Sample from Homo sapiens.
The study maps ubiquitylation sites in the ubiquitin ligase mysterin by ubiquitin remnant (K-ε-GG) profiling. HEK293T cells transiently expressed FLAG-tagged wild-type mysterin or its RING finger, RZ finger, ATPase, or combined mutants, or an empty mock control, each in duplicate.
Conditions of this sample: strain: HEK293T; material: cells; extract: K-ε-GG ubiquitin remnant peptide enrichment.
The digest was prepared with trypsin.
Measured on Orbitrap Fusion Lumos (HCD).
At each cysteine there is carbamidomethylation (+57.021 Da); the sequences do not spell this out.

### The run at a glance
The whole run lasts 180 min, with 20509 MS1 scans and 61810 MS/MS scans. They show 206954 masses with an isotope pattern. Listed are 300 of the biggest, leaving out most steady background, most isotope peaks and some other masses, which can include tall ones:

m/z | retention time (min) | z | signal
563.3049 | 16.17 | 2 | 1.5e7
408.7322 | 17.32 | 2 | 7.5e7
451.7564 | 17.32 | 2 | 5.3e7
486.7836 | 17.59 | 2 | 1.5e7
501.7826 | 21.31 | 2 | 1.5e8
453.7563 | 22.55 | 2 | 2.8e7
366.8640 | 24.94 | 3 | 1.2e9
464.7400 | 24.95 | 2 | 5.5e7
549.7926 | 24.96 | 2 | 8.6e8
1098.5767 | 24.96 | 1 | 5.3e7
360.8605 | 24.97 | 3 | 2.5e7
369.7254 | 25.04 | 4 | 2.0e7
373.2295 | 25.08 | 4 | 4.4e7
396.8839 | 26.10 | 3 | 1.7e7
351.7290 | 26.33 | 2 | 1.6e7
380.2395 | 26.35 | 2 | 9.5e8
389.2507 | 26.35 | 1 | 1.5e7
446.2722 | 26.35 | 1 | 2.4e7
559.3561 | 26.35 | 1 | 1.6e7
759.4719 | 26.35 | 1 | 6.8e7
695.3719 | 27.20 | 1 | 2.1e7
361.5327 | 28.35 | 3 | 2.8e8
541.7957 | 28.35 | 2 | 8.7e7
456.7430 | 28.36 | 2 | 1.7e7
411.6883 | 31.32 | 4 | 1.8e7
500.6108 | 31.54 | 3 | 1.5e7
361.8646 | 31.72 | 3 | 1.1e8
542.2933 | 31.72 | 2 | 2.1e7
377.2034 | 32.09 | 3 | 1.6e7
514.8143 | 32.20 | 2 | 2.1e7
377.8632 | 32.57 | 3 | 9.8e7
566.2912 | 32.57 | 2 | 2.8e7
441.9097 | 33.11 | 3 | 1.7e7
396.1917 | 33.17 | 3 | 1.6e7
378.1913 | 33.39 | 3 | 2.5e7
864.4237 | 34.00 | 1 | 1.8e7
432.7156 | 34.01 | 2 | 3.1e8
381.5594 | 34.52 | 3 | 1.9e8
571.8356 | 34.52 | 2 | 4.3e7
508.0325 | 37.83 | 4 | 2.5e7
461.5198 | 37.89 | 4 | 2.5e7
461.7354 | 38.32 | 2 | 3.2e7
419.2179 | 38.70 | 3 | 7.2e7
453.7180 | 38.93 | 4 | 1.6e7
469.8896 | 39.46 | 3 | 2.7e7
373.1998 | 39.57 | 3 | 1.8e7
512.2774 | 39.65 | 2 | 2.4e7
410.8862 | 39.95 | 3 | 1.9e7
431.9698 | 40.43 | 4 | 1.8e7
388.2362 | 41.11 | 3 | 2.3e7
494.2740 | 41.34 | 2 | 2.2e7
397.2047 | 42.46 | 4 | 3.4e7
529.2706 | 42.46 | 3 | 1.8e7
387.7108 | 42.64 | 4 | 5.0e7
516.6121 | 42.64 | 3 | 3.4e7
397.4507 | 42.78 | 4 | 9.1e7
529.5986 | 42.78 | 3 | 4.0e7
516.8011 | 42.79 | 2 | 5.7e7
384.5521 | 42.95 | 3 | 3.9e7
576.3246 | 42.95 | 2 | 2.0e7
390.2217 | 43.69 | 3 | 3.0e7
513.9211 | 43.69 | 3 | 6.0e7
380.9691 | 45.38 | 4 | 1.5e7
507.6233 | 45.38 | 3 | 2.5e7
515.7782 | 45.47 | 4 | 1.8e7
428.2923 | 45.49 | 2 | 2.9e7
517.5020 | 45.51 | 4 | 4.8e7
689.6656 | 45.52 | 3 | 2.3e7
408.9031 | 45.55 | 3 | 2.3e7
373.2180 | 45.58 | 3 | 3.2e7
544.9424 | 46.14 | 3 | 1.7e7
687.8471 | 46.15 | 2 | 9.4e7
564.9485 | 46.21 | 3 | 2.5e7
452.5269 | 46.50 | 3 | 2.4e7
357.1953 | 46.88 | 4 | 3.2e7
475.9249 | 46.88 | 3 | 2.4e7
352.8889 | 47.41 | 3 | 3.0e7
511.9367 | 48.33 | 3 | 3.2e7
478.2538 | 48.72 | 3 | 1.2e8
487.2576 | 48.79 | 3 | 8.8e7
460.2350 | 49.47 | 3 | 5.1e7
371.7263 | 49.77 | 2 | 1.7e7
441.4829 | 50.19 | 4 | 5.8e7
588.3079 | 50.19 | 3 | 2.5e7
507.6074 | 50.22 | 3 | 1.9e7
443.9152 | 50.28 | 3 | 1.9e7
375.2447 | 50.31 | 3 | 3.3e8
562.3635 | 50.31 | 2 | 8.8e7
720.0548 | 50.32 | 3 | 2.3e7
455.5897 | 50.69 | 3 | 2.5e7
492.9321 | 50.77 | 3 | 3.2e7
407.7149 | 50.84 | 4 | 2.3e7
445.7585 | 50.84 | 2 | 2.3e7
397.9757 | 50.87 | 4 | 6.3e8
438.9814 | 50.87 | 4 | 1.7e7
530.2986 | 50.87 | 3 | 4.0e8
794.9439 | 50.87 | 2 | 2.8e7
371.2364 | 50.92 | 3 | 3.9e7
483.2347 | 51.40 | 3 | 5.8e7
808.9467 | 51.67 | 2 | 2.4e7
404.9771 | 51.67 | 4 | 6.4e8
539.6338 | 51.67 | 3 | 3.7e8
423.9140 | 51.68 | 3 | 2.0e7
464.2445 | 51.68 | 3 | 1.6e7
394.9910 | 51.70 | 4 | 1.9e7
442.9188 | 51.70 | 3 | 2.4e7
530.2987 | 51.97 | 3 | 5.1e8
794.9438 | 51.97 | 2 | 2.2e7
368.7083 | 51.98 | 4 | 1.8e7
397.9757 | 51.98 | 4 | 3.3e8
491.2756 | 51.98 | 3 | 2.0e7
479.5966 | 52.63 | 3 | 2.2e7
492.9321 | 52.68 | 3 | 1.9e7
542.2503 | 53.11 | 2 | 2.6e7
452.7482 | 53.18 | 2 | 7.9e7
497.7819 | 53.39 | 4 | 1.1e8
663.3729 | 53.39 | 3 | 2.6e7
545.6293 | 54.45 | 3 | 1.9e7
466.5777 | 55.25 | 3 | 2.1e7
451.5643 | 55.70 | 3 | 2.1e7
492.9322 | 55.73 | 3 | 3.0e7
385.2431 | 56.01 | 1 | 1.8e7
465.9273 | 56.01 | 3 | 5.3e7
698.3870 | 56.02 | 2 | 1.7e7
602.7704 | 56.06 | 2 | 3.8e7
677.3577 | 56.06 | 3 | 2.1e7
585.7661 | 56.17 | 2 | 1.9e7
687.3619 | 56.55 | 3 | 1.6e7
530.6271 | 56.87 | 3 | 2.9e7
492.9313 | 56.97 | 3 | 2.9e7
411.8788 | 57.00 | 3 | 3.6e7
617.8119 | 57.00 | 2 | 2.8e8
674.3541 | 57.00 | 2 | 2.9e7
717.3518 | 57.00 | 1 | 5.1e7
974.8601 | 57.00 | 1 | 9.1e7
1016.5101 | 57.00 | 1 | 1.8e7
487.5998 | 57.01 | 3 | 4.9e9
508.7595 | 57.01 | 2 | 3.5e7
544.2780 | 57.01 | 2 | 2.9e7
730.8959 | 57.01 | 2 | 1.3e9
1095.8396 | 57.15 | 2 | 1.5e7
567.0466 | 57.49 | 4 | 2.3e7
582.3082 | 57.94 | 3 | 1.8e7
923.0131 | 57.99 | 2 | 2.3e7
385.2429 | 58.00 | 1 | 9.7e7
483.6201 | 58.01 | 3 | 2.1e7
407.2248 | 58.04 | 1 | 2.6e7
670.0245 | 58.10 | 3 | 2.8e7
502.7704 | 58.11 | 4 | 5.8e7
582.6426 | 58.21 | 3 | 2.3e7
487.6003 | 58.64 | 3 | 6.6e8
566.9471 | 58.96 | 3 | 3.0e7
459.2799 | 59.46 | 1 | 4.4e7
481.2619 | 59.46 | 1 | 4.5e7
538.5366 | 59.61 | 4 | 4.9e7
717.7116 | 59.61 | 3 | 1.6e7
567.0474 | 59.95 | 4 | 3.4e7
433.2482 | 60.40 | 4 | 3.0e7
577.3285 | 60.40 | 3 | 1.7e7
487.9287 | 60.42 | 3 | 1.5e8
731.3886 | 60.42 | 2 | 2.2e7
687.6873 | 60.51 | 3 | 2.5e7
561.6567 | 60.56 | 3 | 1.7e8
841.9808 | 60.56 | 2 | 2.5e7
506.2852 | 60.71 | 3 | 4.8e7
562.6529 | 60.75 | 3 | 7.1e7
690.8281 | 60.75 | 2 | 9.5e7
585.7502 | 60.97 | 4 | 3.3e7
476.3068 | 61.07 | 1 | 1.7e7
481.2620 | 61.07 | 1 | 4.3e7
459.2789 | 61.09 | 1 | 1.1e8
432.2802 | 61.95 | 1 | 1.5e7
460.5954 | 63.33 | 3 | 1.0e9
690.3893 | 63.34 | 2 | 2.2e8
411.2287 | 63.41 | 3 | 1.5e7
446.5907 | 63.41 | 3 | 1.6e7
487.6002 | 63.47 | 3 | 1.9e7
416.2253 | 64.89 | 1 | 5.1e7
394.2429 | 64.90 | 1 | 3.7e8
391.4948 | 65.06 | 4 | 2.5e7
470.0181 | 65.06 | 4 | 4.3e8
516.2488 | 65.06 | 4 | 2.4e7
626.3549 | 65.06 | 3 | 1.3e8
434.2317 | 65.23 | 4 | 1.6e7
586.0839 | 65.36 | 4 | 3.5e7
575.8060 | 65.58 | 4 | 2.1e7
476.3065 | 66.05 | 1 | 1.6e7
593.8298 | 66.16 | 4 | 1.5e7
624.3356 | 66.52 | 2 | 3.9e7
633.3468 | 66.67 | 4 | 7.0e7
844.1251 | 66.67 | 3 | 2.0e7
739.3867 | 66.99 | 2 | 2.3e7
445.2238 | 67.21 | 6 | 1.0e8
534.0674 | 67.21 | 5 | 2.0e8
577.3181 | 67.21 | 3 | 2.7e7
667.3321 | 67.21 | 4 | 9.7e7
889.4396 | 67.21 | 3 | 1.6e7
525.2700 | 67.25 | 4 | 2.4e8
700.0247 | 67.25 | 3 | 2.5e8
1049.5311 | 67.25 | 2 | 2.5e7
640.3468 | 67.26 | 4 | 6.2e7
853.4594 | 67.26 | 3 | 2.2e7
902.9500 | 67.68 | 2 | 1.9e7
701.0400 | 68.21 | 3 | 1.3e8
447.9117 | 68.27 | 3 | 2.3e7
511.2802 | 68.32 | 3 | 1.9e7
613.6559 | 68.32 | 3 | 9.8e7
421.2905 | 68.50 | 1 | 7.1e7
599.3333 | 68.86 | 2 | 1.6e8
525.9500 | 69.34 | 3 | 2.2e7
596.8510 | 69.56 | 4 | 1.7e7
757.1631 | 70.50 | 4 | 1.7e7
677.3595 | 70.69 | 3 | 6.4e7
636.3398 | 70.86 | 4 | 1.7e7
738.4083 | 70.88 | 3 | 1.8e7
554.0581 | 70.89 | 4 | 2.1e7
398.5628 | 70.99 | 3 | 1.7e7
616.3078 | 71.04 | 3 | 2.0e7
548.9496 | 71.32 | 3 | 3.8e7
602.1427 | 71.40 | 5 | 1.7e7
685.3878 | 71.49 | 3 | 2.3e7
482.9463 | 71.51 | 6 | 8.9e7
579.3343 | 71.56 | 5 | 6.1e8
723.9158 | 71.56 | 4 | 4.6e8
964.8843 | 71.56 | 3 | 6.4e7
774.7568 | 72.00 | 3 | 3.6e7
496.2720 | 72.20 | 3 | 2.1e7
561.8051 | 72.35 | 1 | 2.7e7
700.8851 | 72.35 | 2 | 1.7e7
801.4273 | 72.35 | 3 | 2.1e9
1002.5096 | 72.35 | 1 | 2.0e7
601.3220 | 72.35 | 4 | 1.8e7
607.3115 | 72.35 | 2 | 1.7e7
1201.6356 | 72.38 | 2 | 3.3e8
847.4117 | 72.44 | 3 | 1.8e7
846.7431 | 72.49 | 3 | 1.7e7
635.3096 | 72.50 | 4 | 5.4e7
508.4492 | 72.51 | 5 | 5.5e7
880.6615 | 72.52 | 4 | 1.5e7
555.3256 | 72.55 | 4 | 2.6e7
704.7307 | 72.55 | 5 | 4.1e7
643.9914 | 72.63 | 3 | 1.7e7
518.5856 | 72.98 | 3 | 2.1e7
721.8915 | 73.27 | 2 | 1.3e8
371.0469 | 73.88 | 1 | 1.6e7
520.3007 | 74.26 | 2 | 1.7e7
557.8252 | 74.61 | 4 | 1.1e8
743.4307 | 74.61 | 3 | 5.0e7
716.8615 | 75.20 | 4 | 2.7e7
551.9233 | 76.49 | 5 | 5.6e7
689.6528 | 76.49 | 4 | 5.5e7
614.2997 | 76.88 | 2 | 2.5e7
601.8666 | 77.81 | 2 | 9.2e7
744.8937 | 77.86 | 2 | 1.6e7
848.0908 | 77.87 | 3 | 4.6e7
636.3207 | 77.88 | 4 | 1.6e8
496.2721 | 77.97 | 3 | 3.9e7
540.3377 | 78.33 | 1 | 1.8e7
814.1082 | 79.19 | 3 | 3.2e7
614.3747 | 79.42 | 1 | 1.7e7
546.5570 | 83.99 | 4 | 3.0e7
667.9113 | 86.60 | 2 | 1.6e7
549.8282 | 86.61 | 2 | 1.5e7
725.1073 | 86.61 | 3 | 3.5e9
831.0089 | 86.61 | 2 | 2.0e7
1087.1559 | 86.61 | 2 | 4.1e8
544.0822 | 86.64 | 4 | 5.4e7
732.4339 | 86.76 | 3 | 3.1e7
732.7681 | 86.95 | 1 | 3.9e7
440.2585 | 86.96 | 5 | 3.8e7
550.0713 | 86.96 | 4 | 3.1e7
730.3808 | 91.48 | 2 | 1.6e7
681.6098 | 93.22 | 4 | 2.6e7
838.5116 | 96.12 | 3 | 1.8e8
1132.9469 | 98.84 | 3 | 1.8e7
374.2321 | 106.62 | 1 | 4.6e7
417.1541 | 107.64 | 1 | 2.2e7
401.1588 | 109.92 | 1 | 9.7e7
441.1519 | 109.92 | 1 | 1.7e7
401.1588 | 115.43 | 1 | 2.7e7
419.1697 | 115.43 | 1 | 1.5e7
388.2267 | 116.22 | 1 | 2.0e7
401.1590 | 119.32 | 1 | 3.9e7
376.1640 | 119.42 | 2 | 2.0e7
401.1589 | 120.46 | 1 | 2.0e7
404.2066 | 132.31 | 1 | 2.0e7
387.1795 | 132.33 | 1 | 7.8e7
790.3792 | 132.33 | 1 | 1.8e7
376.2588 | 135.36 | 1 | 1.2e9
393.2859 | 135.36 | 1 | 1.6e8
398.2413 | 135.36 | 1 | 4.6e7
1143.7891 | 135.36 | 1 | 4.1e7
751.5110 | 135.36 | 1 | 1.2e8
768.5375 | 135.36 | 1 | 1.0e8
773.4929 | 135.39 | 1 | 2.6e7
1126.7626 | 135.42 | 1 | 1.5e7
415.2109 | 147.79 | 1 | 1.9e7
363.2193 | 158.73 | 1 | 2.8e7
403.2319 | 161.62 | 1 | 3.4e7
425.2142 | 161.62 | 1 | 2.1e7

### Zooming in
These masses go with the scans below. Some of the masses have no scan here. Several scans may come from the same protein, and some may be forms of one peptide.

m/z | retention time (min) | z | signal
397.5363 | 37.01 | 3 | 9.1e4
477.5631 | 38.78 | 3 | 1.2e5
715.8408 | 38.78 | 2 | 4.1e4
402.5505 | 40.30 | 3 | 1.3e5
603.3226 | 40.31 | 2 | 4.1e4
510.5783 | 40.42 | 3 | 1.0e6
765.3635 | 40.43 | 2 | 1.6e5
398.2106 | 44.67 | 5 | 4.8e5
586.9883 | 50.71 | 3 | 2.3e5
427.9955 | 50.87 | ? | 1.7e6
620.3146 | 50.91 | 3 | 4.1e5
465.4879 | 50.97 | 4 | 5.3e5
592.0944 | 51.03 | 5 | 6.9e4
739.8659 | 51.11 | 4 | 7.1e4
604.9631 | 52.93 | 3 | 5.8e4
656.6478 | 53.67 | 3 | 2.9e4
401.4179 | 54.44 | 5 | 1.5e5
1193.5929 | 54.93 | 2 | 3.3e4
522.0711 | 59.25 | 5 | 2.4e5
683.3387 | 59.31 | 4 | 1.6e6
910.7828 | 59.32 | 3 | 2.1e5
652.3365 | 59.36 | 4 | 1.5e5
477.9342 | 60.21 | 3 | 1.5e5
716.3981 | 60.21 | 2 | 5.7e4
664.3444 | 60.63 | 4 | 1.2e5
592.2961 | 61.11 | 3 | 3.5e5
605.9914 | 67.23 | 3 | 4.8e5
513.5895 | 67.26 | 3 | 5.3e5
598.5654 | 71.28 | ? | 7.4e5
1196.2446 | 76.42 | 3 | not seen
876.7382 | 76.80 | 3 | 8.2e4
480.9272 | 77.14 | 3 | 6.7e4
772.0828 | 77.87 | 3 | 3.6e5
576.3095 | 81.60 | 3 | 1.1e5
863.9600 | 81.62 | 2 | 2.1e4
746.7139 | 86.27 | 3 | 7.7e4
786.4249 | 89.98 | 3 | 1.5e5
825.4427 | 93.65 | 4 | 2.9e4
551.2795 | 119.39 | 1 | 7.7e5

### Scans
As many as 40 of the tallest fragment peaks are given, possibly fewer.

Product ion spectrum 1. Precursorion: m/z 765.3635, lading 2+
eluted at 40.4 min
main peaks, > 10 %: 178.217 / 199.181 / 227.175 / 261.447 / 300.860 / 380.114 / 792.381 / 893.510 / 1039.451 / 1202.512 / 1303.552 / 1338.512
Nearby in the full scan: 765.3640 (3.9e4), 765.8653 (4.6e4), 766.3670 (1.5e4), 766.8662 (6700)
Ranking:
* ILTYSCCSQK[+114.0429]R, probability 90%
Fragment assignments:
mz,ion
1039.451,y7
1202.512,y8
1303.552,y9
792.381,y5
227.175,b2
199.181,a2

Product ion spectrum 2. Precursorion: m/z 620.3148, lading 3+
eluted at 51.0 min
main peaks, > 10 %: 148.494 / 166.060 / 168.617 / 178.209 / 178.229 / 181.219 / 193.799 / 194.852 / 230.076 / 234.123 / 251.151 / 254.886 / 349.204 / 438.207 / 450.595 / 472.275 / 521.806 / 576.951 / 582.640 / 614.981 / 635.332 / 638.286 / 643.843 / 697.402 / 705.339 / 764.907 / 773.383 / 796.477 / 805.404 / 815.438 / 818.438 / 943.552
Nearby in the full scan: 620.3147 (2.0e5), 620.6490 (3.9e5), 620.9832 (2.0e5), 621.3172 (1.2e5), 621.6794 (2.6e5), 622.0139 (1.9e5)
Ranking:
* NDTK[+114.0429]EDVFVHQTAIK, probability 99%
Fragment assignments:
mz,ion
697.402,y6
643.843,y11^2
815.438,y13^2
349.204,y6^2
764.907,y12^2
705.339,b11-18^2
943.552,y8
472.275,y8^2
796.477,y7
521.806,y9^2
635.332,y11-17^2
230.076,b2

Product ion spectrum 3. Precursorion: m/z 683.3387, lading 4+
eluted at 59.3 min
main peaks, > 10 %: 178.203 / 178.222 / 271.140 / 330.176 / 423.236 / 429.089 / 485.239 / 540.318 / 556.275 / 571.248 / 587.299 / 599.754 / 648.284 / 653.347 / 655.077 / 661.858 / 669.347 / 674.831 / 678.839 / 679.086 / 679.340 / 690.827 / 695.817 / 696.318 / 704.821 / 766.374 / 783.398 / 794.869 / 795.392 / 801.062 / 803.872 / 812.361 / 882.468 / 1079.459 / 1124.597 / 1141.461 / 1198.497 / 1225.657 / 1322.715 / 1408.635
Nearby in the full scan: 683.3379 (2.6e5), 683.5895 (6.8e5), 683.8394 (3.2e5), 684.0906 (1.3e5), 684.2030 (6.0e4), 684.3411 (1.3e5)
Ranking:
* SK[+114.0429]TEDHEEAGPLPTK[+114.0429]VNLAHSEI, probability 65%
Fragment assignments:
mz,ion
704.821,b12^2
599.754,b10^2
882.468,y8
661.858,y11^2
648.284,b11^2
783.398,y7
1408.635,b12
1198.497,b10
679.340,p-17^4 M+1
485.239,y4
1322.715,y11
556.275,y5
678.839,p-18^4
330.176,b2
669.347,y6
679.086,p-17^4
571.248,b9^2
1141.461,b9
696.318,b12-17^2
1124.597,y9
801.062,y21^3
695.817,b12-18^2
540.318,internal-PTK[+114.0429]V
766.374,y7-17
653.347,y11-17^2
794.869,b14-18^2
812.361,b6
803.872,b14^2
1225.657,y10

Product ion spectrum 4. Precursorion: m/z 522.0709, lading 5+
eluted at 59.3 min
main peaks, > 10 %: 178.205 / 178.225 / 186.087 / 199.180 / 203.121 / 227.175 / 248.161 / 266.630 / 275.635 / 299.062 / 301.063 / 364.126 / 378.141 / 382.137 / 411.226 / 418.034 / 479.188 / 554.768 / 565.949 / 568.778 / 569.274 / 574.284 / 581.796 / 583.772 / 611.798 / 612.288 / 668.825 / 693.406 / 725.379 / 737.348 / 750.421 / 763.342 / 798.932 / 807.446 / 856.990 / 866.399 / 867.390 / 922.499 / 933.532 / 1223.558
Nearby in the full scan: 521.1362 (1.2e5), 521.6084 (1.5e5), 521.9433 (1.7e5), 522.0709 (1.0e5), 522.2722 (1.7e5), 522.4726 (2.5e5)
Ranking:
* EHDPVGQMVNNPK[+114.0429]IHLAQSLHK, probability 85%
* EHDPVGQMVNNPKIHLAQSLHK[+114.0429], probability 5%
The site of the modification is ambiguous.
Fragment assignments (top candidate):
mz,ion
693.406,y11^2
807.446,y13^2
364.126,b3-18
479.188,b4
382.137,b3
763.342,b7
750.421,y12^2
922.499,y15^2
856.990,y14^2
798.932,y13-17^2
933.532,y8

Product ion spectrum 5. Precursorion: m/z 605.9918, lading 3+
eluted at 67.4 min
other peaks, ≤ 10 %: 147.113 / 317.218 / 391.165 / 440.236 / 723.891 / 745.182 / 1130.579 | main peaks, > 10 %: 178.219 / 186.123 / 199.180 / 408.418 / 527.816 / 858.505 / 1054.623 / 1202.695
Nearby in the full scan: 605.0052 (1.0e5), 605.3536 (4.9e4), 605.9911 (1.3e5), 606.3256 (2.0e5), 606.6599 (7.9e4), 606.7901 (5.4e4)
Ranking:
* SANVNEFPVLK[+114.0429]ADGIK, probability 90%
Fragment assignments:
mz,ion
1054.623,y9
858.505,y7
527.816,y9^2
317.218,y3
147.113,y1

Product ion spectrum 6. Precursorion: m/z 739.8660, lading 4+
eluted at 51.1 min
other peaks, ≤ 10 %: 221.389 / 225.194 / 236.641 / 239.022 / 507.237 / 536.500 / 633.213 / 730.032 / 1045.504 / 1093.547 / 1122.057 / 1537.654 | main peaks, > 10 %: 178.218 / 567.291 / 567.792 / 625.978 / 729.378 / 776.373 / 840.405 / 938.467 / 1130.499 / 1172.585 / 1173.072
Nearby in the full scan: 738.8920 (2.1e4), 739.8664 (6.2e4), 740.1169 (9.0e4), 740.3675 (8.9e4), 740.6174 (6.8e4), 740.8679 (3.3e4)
Ranking:
* GAEAANVTGPGGVPVQGSK[+114.0429]YAADRNHYR, probability 60%
Fragment assignments:
mz,ion
938.467,y15^2
840.405,y13^2
625.978,y15^3
729.378,y19^3
776.373,y12^2
1172.585,y21^2
1093.547,y19^2
1122.057,y20^2

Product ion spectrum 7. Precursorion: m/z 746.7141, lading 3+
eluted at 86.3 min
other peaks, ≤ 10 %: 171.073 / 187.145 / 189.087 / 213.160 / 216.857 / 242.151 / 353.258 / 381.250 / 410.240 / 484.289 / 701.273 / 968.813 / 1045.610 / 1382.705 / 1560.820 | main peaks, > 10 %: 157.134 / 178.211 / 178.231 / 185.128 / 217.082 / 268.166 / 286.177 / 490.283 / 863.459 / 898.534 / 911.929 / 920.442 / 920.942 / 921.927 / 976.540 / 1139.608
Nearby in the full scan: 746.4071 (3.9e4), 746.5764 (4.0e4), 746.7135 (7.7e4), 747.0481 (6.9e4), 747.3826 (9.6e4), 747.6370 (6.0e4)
Ranking:
* ALTLPGSSENEYIMK[+114.0429]AIMR, probability 90%
Fragment assignments:
mz,ion
920.942,y15^2 M+1
920.442,y15^2
268.166,b3-18
286.177,b3
863.459,y6
185.128,b2
490.283,y4
976.540,y7
157.134,a2
911.929,y15-17^2
1139.608,y8
217.082,internal-SE
381.250,b4-18
1382.705,y10
189.087,internal-SE-28

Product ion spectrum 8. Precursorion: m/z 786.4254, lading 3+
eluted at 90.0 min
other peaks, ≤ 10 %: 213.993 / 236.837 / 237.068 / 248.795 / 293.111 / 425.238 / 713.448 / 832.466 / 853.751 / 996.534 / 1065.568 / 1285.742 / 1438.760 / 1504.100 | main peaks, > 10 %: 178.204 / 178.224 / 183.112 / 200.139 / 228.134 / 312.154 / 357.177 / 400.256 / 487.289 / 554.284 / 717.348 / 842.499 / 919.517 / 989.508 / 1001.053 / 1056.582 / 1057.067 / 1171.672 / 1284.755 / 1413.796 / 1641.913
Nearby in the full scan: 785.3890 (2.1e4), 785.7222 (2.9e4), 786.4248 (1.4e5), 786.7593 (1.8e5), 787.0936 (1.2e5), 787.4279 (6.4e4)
Ranking:
* NIEYPVDLEISK[+114.0429]ELLSPGVK, probability 99%
Fragment assignments:
mz,ion
200.139,a2
919.517,y16^2
228.134,b2
400.256,y4
357.177,b3
487.289,y5
1284.755,y11
1171.672,y10
1001.053,y17^2
312.154,internal-PVD
554.284,internal-PVDLE
1057.067,y18-17^2
1413.796,y12
1641.913,y14
842.499,y8
1065.568,y18^2
713.448,y7
425.238,internal-PVDL
293.111,internal-EY

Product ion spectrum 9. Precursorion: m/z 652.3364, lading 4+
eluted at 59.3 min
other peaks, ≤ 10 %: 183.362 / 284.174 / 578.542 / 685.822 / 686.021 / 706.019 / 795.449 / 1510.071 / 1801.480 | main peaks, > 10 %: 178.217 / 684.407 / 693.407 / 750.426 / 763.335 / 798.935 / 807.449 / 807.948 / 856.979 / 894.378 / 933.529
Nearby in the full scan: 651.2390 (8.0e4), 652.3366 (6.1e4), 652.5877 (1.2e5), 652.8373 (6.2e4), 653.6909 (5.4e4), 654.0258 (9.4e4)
The same neutral mass as scan 4, at another charge and at about the same time. Recurring here: scan 4's b7, y8, y11^2, y12^2, y13^2 and y14^2.
Ranking:
* EHDPVGQMVNNPK[+114.0429]IHLAQSLHK, probability 90%
Fragment assignments:
mz,ion
693.407,y11^2
807.948,y13^2 M+1
807.449,y13^2
763.335,b7
894.378,b8
933.529,y8
684.407,y11-18^2
856.979,y14^2
798.935,y13-17^2
750.426,y12^2
284.174,y2

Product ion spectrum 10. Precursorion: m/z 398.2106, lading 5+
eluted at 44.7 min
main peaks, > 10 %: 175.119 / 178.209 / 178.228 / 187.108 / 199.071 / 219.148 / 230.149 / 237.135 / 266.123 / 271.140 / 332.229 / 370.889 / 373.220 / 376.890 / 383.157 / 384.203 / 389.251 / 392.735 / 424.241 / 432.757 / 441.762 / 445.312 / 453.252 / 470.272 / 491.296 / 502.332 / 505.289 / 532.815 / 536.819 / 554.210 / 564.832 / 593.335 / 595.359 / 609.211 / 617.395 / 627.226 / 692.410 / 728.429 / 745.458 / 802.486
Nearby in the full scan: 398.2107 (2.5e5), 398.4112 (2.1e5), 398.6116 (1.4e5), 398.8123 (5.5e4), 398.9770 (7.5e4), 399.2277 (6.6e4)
Ranking:
* NDTKEDVFVHQTAIK[+114.0429]K, probability 65%
* NDTKEDVFVHQTAIKK[+114.0429], probability 25%
The site of the modification is ambiguous.
Fragment assignments (top candidate):
mz,ion
389.251,y2
470.272,y7^2
502.332,y3
593.335,y9^2
802.486,y6
392.735,y6-18^2

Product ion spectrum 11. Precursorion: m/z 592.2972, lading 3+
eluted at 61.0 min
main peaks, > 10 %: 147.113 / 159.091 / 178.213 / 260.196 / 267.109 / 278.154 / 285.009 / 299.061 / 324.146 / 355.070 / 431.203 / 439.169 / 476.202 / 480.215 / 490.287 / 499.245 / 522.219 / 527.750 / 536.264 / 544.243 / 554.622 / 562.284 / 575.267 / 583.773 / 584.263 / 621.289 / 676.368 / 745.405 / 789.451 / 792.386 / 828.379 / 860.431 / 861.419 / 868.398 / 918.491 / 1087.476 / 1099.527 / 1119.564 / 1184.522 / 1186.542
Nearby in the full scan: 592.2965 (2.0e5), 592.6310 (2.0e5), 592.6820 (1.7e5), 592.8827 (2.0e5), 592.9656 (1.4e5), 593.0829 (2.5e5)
Ranking:
* HEFK[+114.0429]SNELWTEIK, probability 99%
Fragment assignments:
mz,ion
676.368,y5
490.287,y4
789.451,y6
267.109,b2
147.113,y1
159.091,immonium W
918.491,y7
260.196,y2
1099.527,b8
1119.564,y9

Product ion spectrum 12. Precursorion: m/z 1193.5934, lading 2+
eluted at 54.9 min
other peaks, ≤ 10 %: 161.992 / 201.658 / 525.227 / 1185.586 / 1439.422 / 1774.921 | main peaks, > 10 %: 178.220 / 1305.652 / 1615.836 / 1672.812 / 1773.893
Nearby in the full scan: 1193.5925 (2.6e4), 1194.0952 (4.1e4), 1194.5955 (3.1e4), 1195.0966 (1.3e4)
Ranking:
* GAEAANVTGPGGVPVQGSK[+114.0429]YAADR, probability 60%
Fragment assignments:
mz,ion
1305.652,y11
1773.893,y17
1672.812,y16
1615.836,y15

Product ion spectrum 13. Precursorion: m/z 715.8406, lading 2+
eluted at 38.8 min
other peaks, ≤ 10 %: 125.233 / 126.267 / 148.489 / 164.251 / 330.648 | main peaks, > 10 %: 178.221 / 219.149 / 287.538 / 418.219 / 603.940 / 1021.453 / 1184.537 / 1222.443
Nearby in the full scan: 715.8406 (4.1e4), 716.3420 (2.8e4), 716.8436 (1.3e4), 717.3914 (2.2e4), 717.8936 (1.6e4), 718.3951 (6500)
Ranking:
* FVYEK[+114.0429]TGGCQK, probability 45%
* FVYEKTGGCQK[+114.0429], probability 15%
The site of the modification is ambiguous.
Fragment assignments (top candidate):
mz,ion
1184.537,y9
219.149,a2
1021.453,y8

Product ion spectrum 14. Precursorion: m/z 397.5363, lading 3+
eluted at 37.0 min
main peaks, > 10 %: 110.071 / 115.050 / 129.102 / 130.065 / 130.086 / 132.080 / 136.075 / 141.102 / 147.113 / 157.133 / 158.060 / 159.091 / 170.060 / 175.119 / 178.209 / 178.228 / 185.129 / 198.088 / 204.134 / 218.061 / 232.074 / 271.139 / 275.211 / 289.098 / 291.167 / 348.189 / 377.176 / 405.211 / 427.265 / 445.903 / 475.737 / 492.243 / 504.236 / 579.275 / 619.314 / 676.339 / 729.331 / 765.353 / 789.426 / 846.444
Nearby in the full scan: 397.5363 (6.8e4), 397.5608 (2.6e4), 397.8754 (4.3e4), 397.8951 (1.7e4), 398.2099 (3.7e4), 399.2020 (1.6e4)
Ranking:
* IACGLGK[+114.0429]SDR, probability 99%
Fragment assignments:
mz,ion
157.133,a2
676.339,y5
846.444,y7
619.314,y4
789.426,y6
175.119,y1
185.129,b2
377.176,y3
289.098,internal-ACG

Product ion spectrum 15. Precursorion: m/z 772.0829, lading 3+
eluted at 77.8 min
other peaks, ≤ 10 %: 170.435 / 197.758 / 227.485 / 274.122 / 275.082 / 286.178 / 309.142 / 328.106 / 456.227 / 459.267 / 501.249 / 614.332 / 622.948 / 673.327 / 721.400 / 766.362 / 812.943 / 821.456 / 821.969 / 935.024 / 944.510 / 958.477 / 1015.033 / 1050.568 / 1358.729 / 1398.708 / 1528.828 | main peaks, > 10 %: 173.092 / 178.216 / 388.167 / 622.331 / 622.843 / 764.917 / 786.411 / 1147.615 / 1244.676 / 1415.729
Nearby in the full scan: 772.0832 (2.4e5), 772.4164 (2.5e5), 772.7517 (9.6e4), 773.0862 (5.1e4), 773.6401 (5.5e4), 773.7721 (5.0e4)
Ranking:
* TAICNLILGNPPSK[+114.0429]VYGNIR, probability 99%
Fragment assignments:
mz,ion
622.843,y10^2
1244.676,y10
1147.615,y9
764.917,y13^2
388.167,internal-ICN
1415.729,y12
786.411,b7
173.092,b2
622.331,y5
721.400,y6
673.327,b6
1015.033,y17^2
459.267,y4
286.178,b3
1358.729,y11
501.249,internal-ICNL
1528.828,y13
275.082,internal-CN
614.332,y10-17^2
1398.708,y12-17
1050.568,y8
274.122,internal-IC
812.943,y14-17^2
821.456,y14^2
935.024,y16^2

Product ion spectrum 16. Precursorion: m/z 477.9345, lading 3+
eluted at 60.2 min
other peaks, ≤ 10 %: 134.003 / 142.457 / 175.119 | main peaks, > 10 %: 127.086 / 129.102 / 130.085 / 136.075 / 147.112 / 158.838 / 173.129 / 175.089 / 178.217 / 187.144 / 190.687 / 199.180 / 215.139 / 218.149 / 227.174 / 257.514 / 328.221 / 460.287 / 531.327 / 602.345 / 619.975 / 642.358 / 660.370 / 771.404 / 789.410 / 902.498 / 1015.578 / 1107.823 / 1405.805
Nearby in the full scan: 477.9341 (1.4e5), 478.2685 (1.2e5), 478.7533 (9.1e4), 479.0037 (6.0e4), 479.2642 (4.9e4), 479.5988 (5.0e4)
Ranking:
* AMTILLEEAK[+114.0429]AK, probability 99%
Fragment assignments:
mz,ion
789.410,y6
187.144,internal-TI-28
215.139,internal-TI
531.327,y4
660.370,y5
175.089,a2
129.102,y1-18
218.149,y2
199.180,internal-IL-28
147.112,y1
642.358,y5-18
1015.578,y8
902.498,y7
460.287,y3
771.404,y6-18
227.174,internal-IL
328.221,internal-TIL
130.085,y1-17

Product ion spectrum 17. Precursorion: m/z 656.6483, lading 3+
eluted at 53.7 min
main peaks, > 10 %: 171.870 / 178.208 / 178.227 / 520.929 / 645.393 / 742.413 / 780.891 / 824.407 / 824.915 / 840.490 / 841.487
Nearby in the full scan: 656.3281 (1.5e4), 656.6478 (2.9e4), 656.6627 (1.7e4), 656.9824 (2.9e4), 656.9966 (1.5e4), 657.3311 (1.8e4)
Ranking:
* [+42.0106]-MFSPDQENHPSK[+114.0429]APVK, probability 45%
* [+42.0106]-MFSPDQENHPSKAPVK[+114.0429], probability 15%
The site of the modification is ambiguous.
Fragment assignments (top candidate):
mz,ion
780.891,y13^2
520.929,y13^3
824.915,y14^2 M+1
824.407,y14^2
840.490,y7

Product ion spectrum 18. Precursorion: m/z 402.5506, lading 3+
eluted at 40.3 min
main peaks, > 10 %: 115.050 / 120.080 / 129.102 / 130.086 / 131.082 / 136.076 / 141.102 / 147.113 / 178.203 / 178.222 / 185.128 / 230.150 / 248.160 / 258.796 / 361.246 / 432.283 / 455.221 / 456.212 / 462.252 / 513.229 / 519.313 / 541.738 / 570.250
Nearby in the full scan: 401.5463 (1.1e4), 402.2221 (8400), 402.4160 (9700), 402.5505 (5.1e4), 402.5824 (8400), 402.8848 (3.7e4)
Ranking:
* ETK[+114.0429]DVSALTK, probability 99%
Fragment assignments:
mz,ion
519.313,y5
129.102,y1-18
248.160,y2
361.246,y3
147.113,y1
570.250,b4-18
456.212,b3-17
432.283,y4
230.150,y2-18
185.128,internal-AL
130.086,y1-17
455.221,b3-18

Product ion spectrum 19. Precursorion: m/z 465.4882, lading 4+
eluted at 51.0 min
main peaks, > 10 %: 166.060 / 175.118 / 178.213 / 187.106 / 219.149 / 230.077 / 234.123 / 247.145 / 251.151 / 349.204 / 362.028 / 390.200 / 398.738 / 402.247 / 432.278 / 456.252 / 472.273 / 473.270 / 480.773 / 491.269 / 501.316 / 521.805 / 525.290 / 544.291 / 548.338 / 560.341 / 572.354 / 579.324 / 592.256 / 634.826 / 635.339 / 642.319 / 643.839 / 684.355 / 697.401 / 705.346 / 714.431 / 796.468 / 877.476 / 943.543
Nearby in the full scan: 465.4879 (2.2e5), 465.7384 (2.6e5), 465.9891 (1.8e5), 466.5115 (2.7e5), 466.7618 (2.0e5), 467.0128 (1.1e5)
The same neutral mass as scan 2, at another charge and at about the same time. Recurring here: scan 2's b2, y6, y6^2, y7, y8, y8^2, y9^2 and y11^2.
Ranking:
* NDTK[+114.0429]EDVFVHQTAIK, probability 99%
Fragment assignments:
mz,ion
472.273,y8^2
697.401,y6
349.204,y6^2
398.738,y7^2
219.149,internal-VF-28
643.839,y11^2
796.468,y7
579.324,y10^2
230.077,b2
560.341,y5
521.805,y9^2
432.278,y4
943.543,y8
247.145,internal-VF

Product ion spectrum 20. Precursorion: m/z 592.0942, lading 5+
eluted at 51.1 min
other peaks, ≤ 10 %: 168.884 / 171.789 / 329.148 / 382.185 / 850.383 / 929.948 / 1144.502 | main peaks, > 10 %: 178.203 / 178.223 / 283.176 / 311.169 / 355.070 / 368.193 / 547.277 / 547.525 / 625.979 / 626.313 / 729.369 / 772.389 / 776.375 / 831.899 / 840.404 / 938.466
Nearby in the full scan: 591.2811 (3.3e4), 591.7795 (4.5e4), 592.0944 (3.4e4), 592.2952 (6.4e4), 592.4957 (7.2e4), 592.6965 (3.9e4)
Ranking:
* GAEAANVTGPGGVPVQGSK[+114.0429]YAADRNHYR, probability 60%
Fragment assignments:
mz,ion
938.466,y15^2
626.313,y15^3 M+1
840.404,y13^2
776.375,y12^2
625.979,y15^3
729.369,y19^3
831.899,y13-17^2
929.948,y15-17^2
329.148,b4

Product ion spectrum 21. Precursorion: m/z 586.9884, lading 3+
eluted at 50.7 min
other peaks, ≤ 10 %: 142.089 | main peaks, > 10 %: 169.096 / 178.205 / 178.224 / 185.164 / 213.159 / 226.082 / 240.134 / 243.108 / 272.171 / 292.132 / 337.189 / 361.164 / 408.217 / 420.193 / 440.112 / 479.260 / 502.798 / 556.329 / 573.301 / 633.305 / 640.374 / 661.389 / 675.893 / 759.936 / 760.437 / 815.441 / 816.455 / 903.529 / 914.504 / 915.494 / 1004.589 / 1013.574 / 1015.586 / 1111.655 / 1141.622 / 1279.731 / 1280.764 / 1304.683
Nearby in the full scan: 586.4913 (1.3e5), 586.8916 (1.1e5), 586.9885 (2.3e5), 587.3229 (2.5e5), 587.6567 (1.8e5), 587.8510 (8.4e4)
Ranking:
* VINQYQVVK[+114.0429]PTAER, probability 99%
Fragment assignments:
mz,ion
573.301,y5
185.164,a2
914.504,y7
815.441,y6
1013.574,y8
1141.622,y9
213.159,b2
1304.683,y10
408.217,y6^2

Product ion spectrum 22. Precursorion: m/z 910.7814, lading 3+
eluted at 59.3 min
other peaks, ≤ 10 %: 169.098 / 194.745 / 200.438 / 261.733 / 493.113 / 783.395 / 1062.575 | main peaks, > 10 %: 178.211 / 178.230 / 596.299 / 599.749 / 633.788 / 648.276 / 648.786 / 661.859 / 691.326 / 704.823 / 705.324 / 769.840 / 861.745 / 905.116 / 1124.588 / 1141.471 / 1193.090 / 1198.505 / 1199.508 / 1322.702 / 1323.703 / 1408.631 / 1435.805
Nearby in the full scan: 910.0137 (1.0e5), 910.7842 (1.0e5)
Ranking:
* SK[+114.0429]TEDHEEAGPLPTK[+114.0429]VNLAHSEI, probability 30%
Fragment assignments:
mz,ion
661.859,y11^2
1408.631,b12
1323.703,y11 M+1
1322.702,y11
1199.508,b10 M+1
705.324,b12^2 M+1
704.823,b12^2
1141.471,b9
1198.505,b10
905.116,p-17^3
648.276,b11^2
1124.588,y9
1435.805,y12
599.749,b10^2
783.395,y7

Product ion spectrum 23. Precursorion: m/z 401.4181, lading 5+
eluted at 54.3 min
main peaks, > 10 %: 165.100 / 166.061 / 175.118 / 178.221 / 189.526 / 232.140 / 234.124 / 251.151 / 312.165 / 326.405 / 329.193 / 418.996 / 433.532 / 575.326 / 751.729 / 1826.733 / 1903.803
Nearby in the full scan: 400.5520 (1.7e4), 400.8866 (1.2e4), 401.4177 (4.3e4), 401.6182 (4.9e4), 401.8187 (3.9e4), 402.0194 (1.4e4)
Ranking:
* IHLAQSLHK[+114.0429]LSTACPGR, probability 90%
Fragment assignments:
mz,ion
329.193,y3
251.151,b2
175.118,y1
312.165,y3-17
232.140,y2
165.100,y3^2

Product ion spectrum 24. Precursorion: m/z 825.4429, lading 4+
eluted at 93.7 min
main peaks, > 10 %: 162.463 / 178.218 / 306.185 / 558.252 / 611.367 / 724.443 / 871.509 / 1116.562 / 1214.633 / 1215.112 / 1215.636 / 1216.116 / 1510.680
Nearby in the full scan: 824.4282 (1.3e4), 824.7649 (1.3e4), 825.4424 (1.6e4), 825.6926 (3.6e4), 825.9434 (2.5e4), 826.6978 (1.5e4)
Ranking:
* RLNQVIFPVSYNDK[+114.0429]FYKDVLEVGELAK, probability 25%
* RLNQVIFPVSYNDKFYK[+114.0429]DVLEVGELAK, probability 20%
* RLNQVIFPVSYNDKFYKDVLEVGELAK[+114.0429], probability 15%
The site of the modification is ambiguous.
Fragment assignments (top candidate):
mz,ion
871.509,b7
1214.633,y20^2
1116.562,y18^2
724.443,b6
611.367,b5
306.185,b5^2

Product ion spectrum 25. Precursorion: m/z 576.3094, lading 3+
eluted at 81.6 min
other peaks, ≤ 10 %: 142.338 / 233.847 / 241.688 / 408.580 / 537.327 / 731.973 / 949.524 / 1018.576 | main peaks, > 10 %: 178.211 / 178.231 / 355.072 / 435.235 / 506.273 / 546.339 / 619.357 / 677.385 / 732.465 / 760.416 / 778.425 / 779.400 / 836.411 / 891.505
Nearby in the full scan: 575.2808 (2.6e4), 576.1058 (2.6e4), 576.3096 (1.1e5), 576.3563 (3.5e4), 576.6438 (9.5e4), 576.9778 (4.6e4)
Ranking:
* RLYIMTLGCLAPYR, probability 99%
Fragment assignments:
mz,ion
836.411,y7
506.273,y4
435.235,y3
760.416,b6-18
619.357,y5
546.339,b4
677.385,b5
778.425,b6
891.505,b7

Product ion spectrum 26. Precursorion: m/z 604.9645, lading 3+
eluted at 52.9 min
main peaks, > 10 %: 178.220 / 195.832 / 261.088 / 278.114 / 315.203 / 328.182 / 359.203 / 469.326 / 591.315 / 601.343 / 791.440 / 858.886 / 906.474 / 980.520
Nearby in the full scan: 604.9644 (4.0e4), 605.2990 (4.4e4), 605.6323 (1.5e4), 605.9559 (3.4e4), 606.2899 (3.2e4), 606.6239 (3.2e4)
Ranking:
* YNSQTAK[+114.0429]DSIFEPAK, probability 90%
Fragment assignments:
mz,ion
315.203,y3
591.315,y5
278.114,b2
906.474,y8
791.440,y7
261.088,b2-17

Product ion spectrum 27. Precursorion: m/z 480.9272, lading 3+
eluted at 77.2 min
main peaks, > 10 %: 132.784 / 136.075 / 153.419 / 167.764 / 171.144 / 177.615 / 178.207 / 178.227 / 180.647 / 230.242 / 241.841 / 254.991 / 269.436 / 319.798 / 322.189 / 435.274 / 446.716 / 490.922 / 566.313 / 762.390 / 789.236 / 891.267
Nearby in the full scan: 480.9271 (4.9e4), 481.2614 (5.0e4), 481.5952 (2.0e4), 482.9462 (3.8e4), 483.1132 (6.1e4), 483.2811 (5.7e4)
Ranking:
* ADGIK[+114.0429]YIMIFR, probability 90%
Fragment assignments:
mz,ion
566.313,y4
435.274,y3
762.390,b6
136.075,immonium Y
322.189,y2

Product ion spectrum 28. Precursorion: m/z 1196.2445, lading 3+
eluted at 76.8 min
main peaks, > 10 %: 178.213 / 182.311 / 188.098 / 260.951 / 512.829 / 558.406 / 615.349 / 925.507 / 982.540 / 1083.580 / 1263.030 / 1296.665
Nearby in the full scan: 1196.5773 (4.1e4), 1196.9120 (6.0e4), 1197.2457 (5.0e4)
Ranking:
* SVGDGETVEFDVVEGEK[+114.0429]GAEAANVTGPGGVPVQGSK, probability 60%
Fragment assignments:
mz,ion
615.349,y6
1083.580,y12
982.540,y11
925.507,y10
1296.665,y14

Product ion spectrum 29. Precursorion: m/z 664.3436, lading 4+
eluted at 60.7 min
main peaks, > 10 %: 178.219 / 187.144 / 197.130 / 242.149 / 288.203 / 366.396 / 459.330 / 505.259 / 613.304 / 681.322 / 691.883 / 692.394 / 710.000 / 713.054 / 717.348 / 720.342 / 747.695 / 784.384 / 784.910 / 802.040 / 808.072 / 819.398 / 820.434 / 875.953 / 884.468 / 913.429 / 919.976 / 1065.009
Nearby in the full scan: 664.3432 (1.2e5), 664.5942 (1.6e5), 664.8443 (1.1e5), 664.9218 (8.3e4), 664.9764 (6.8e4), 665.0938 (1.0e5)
Ranking:
* TIQCAK[+114.0429]AQAGEGVRPSPMQLELR, probability 90%
Fragment assignments:
mz,ion
784.910,y14^2
187.144,a2
820.434,y15^2
919.976,y17^2
784.384,b14-17^2
288.203,y2
875.953,b16-18^2
197.130,b2-18
884.468,y16^2
691.883,y12^2
242.149,internal-IQ

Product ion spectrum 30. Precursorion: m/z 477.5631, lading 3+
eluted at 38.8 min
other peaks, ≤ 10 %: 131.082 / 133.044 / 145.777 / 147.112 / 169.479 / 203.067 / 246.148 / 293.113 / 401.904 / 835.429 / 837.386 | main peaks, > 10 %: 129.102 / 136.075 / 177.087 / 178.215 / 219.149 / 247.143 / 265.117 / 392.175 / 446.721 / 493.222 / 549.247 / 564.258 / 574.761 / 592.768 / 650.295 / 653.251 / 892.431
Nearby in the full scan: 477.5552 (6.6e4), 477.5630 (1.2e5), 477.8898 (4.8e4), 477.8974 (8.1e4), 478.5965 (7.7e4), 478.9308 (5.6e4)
Ranking:
* FVYEK[+114.0429]TGGCQK, probability 99%
Fragment assignments:
mz,ion
219.149,a2
136.075,immonium Y
650.295,y6
549.247,y5
892.431,y7
129.102,y1-18
265.117,internal-YE-28
592.768,y9^2
247.143,b2
446.721,y7^2
293.113,internal-YE
147.112,y1
133.044,immonium C(cam)

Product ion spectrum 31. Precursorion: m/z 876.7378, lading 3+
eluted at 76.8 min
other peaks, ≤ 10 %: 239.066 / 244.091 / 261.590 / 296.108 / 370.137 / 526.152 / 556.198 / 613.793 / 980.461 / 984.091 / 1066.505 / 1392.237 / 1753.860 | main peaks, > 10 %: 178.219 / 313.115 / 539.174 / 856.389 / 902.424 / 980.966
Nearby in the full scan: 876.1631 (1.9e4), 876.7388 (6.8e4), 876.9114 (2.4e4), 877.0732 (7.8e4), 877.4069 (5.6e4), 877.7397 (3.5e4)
Ranking:
* [-17.0265]-QSNGEGIGVFQQSSK[+114.0429]QSLFDSCK, probability 90%
Fragment assignments:
mz,ion
980.966,y16^2 M+1
856.389,y7
902.424,y14^2
313.115,b3
539.174,b6-17
613.793,y9^2
370.137,b4
980.461,y16^2
556.198,b6
244.091,internal-GEG

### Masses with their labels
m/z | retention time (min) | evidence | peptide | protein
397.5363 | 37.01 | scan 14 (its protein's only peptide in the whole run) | IACGLGK[+114.0429]SDR | JKAMP (rests on one peptide)
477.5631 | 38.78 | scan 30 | FVYEK[+114.0429]TGGCQK | USP10
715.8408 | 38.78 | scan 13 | FVYEK[+114.0429]TGGCQK (only a guess) | USP10, if the peptide is right
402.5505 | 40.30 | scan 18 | ETK[+114.0429]DVSALTK | PNO1
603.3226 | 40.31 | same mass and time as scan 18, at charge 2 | ETK[+114.0429]DVSALTK | PNO1
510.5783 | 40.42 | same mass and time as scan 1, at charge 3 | ILTYSCCSQK[+114.0429]R | SLC15A4
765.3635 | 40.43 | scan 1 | ILTYSCCSQK[+114.0429]R | SLC15A4
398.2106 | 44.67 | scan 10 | NDTKEDVFVHQTAIK[+114.0429]K (site uncertain) | YBX1 (or a close relative)
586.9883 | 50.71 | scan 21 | VINQYQVVK[+114.0429]PTAER | USP10
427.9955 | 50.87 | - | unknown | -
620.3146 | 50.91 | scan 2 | NDTK[+114.0429]EDVFVHQTAIK | YBX1 (or a close relative)
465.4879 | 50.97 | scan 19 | NDTK[+114.0429]EDVFVHQTAIK | YBX1 (or a close relative)
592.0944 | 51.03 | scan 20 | GAEAANVTGPGGVPVQGSK[+114.0429]YAADRNHYR (uncertain) | YBX1, if the peptide is right
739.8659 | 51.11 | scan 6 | GAEAANVTGPGGVPVQGSK[+114.0429]YAADRNHYR (uncertain) | YBX1, if the peptide is right
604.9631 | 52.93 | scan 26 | YNSQTAK[+114.0429]DSIFEPAK | ADAR
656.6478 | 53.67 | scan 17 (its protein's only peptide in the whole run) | [+42.0106]-MFSPDQENHPSK[+114.0429]APVK (only a guess) | PELI1, if the peptide is right (rests on one peptide)
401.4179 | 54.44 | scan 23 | IHLAQSLHK[+114.0429]LSTACPGR | CSE1L
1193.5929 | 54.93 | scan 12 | GAEAANVTGPGGVPVQGSK[+114.0429]YAADR (uncertain) | YBX1, if the peptide is right
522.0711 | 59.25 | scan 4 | EHDPVGQMVNNPK[+114.0429]IHLAQSLHK (site uncertain) | CSE1L
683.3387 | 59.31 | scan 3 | SK[+114.0429]TEDHEEAGPLPTK[+114.0429]VNLAHSEI (uncertain) | TMEM59, if the peptide is right
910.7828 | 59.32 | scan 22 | SK[+114.0429]TEDHEEAGPLPTK[+114.0429]VNLAHSEI (only a guess) | TMEM59, if the peptide is right
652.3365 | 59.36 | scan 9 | EHDPVGQMVNNPK[+114.0429]IHLAQSLHK | CSE1L
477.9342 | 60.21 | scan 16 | AMTILLEEAK[+114.0429]AK | ADAR
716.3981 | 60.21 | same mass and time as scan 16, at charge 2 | AMTILLEEAK[+114.0429]AK | ADAR
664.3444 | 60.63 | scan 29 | TIQCAK[+114.0429]AQAGEGVRPSPMQLELR | PDXK
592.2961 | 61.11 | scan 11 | HEFK[+114.0429]SNELWTEIK | CSE1L
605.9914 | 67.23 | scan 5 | SANVNEFPVLK[+114.0429]ADGIK | CSE1L
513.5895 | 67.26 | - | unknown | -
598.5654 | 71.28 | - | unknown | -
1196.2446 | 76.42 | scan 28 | SVGDGETVEFDVVEGEK[+114.0429]GAEAANVTGPGGVPVQGSK (uncertain) | YBX1, if the peptide is right
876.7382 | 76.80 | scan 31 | [-17.0265]-QSNGEGIGVFQQSSK[+114.0429]QSLFDSCK | SLC15A4
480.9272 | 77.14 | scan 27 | ADGIK[+114.0429]YIMIFR | CSE1L
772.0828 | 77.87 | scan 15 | TAICNLILGNPPSK[+114.0429]VYGNIR | PNO1
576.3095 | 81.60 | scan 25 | RLYIMTLGCLAPYR | NAA50
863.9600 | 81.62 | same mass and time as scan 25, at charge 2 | RLYIMTLGCLAPYR | NAA50
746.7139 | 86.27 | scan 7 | ALTLPGSSENEYIMK[+114.0429]AIMR | CSE1L
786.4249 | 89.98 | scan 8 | NIEYPVDLEISK[+114.0429]ELLSPGVK | USP10
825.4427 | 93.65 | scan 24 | RLNQVIFPVSYNDK[+114.0429]FYKDVLEVGELAK (only a guess) | NAA50, if the peptide is right
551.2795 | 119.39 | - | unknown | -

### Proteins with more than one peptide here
- Scans 1 and 31: 2 peptides of Solute carrier family 15 member 4 (SLC15A4, Q8N697). These scans cover residues 263-273 and 278-300 of its 577 residues.
- Scans 2, 10 and 19: 2 peptides of Y-box-binding protein 1 (YBX1, P67809). These scans cover residues 78-93 of its 324 residues. Each could also come from a close relative. Scans 6, 12, 20 and 28 may belong here too.
- Scans 4, 5, 7, 9, 11, 23 and 27: 6 peptides of Exportin-2 (CSE1L, P55060). These scans cover residues 162-174, 471-492, 560-578 and 913-942 of its 971 residues.
- Scans 8, 21 and 30: 3 peptides of Ubiquitin carboxyl-terminal hydrolase 10 (USP10, Q14694). These scans cover residues 689-699, 703-722 and 772-785 of its 798 residues. Scan 13 may belong here too.
- Scans 15 and 18: 2 peptides of RNA-binding protein PNO1 (PNO1, Q9NRX1). These scans cover residues 123-132 and 223-242 of its 252 residues.
- Scans 16 and 26: 2 peptides of Double-stranded RNA-specific adenosine deaminase (ADAR, P55265). These scans cover residues 565-576 and 930-944 of its 1226 residues.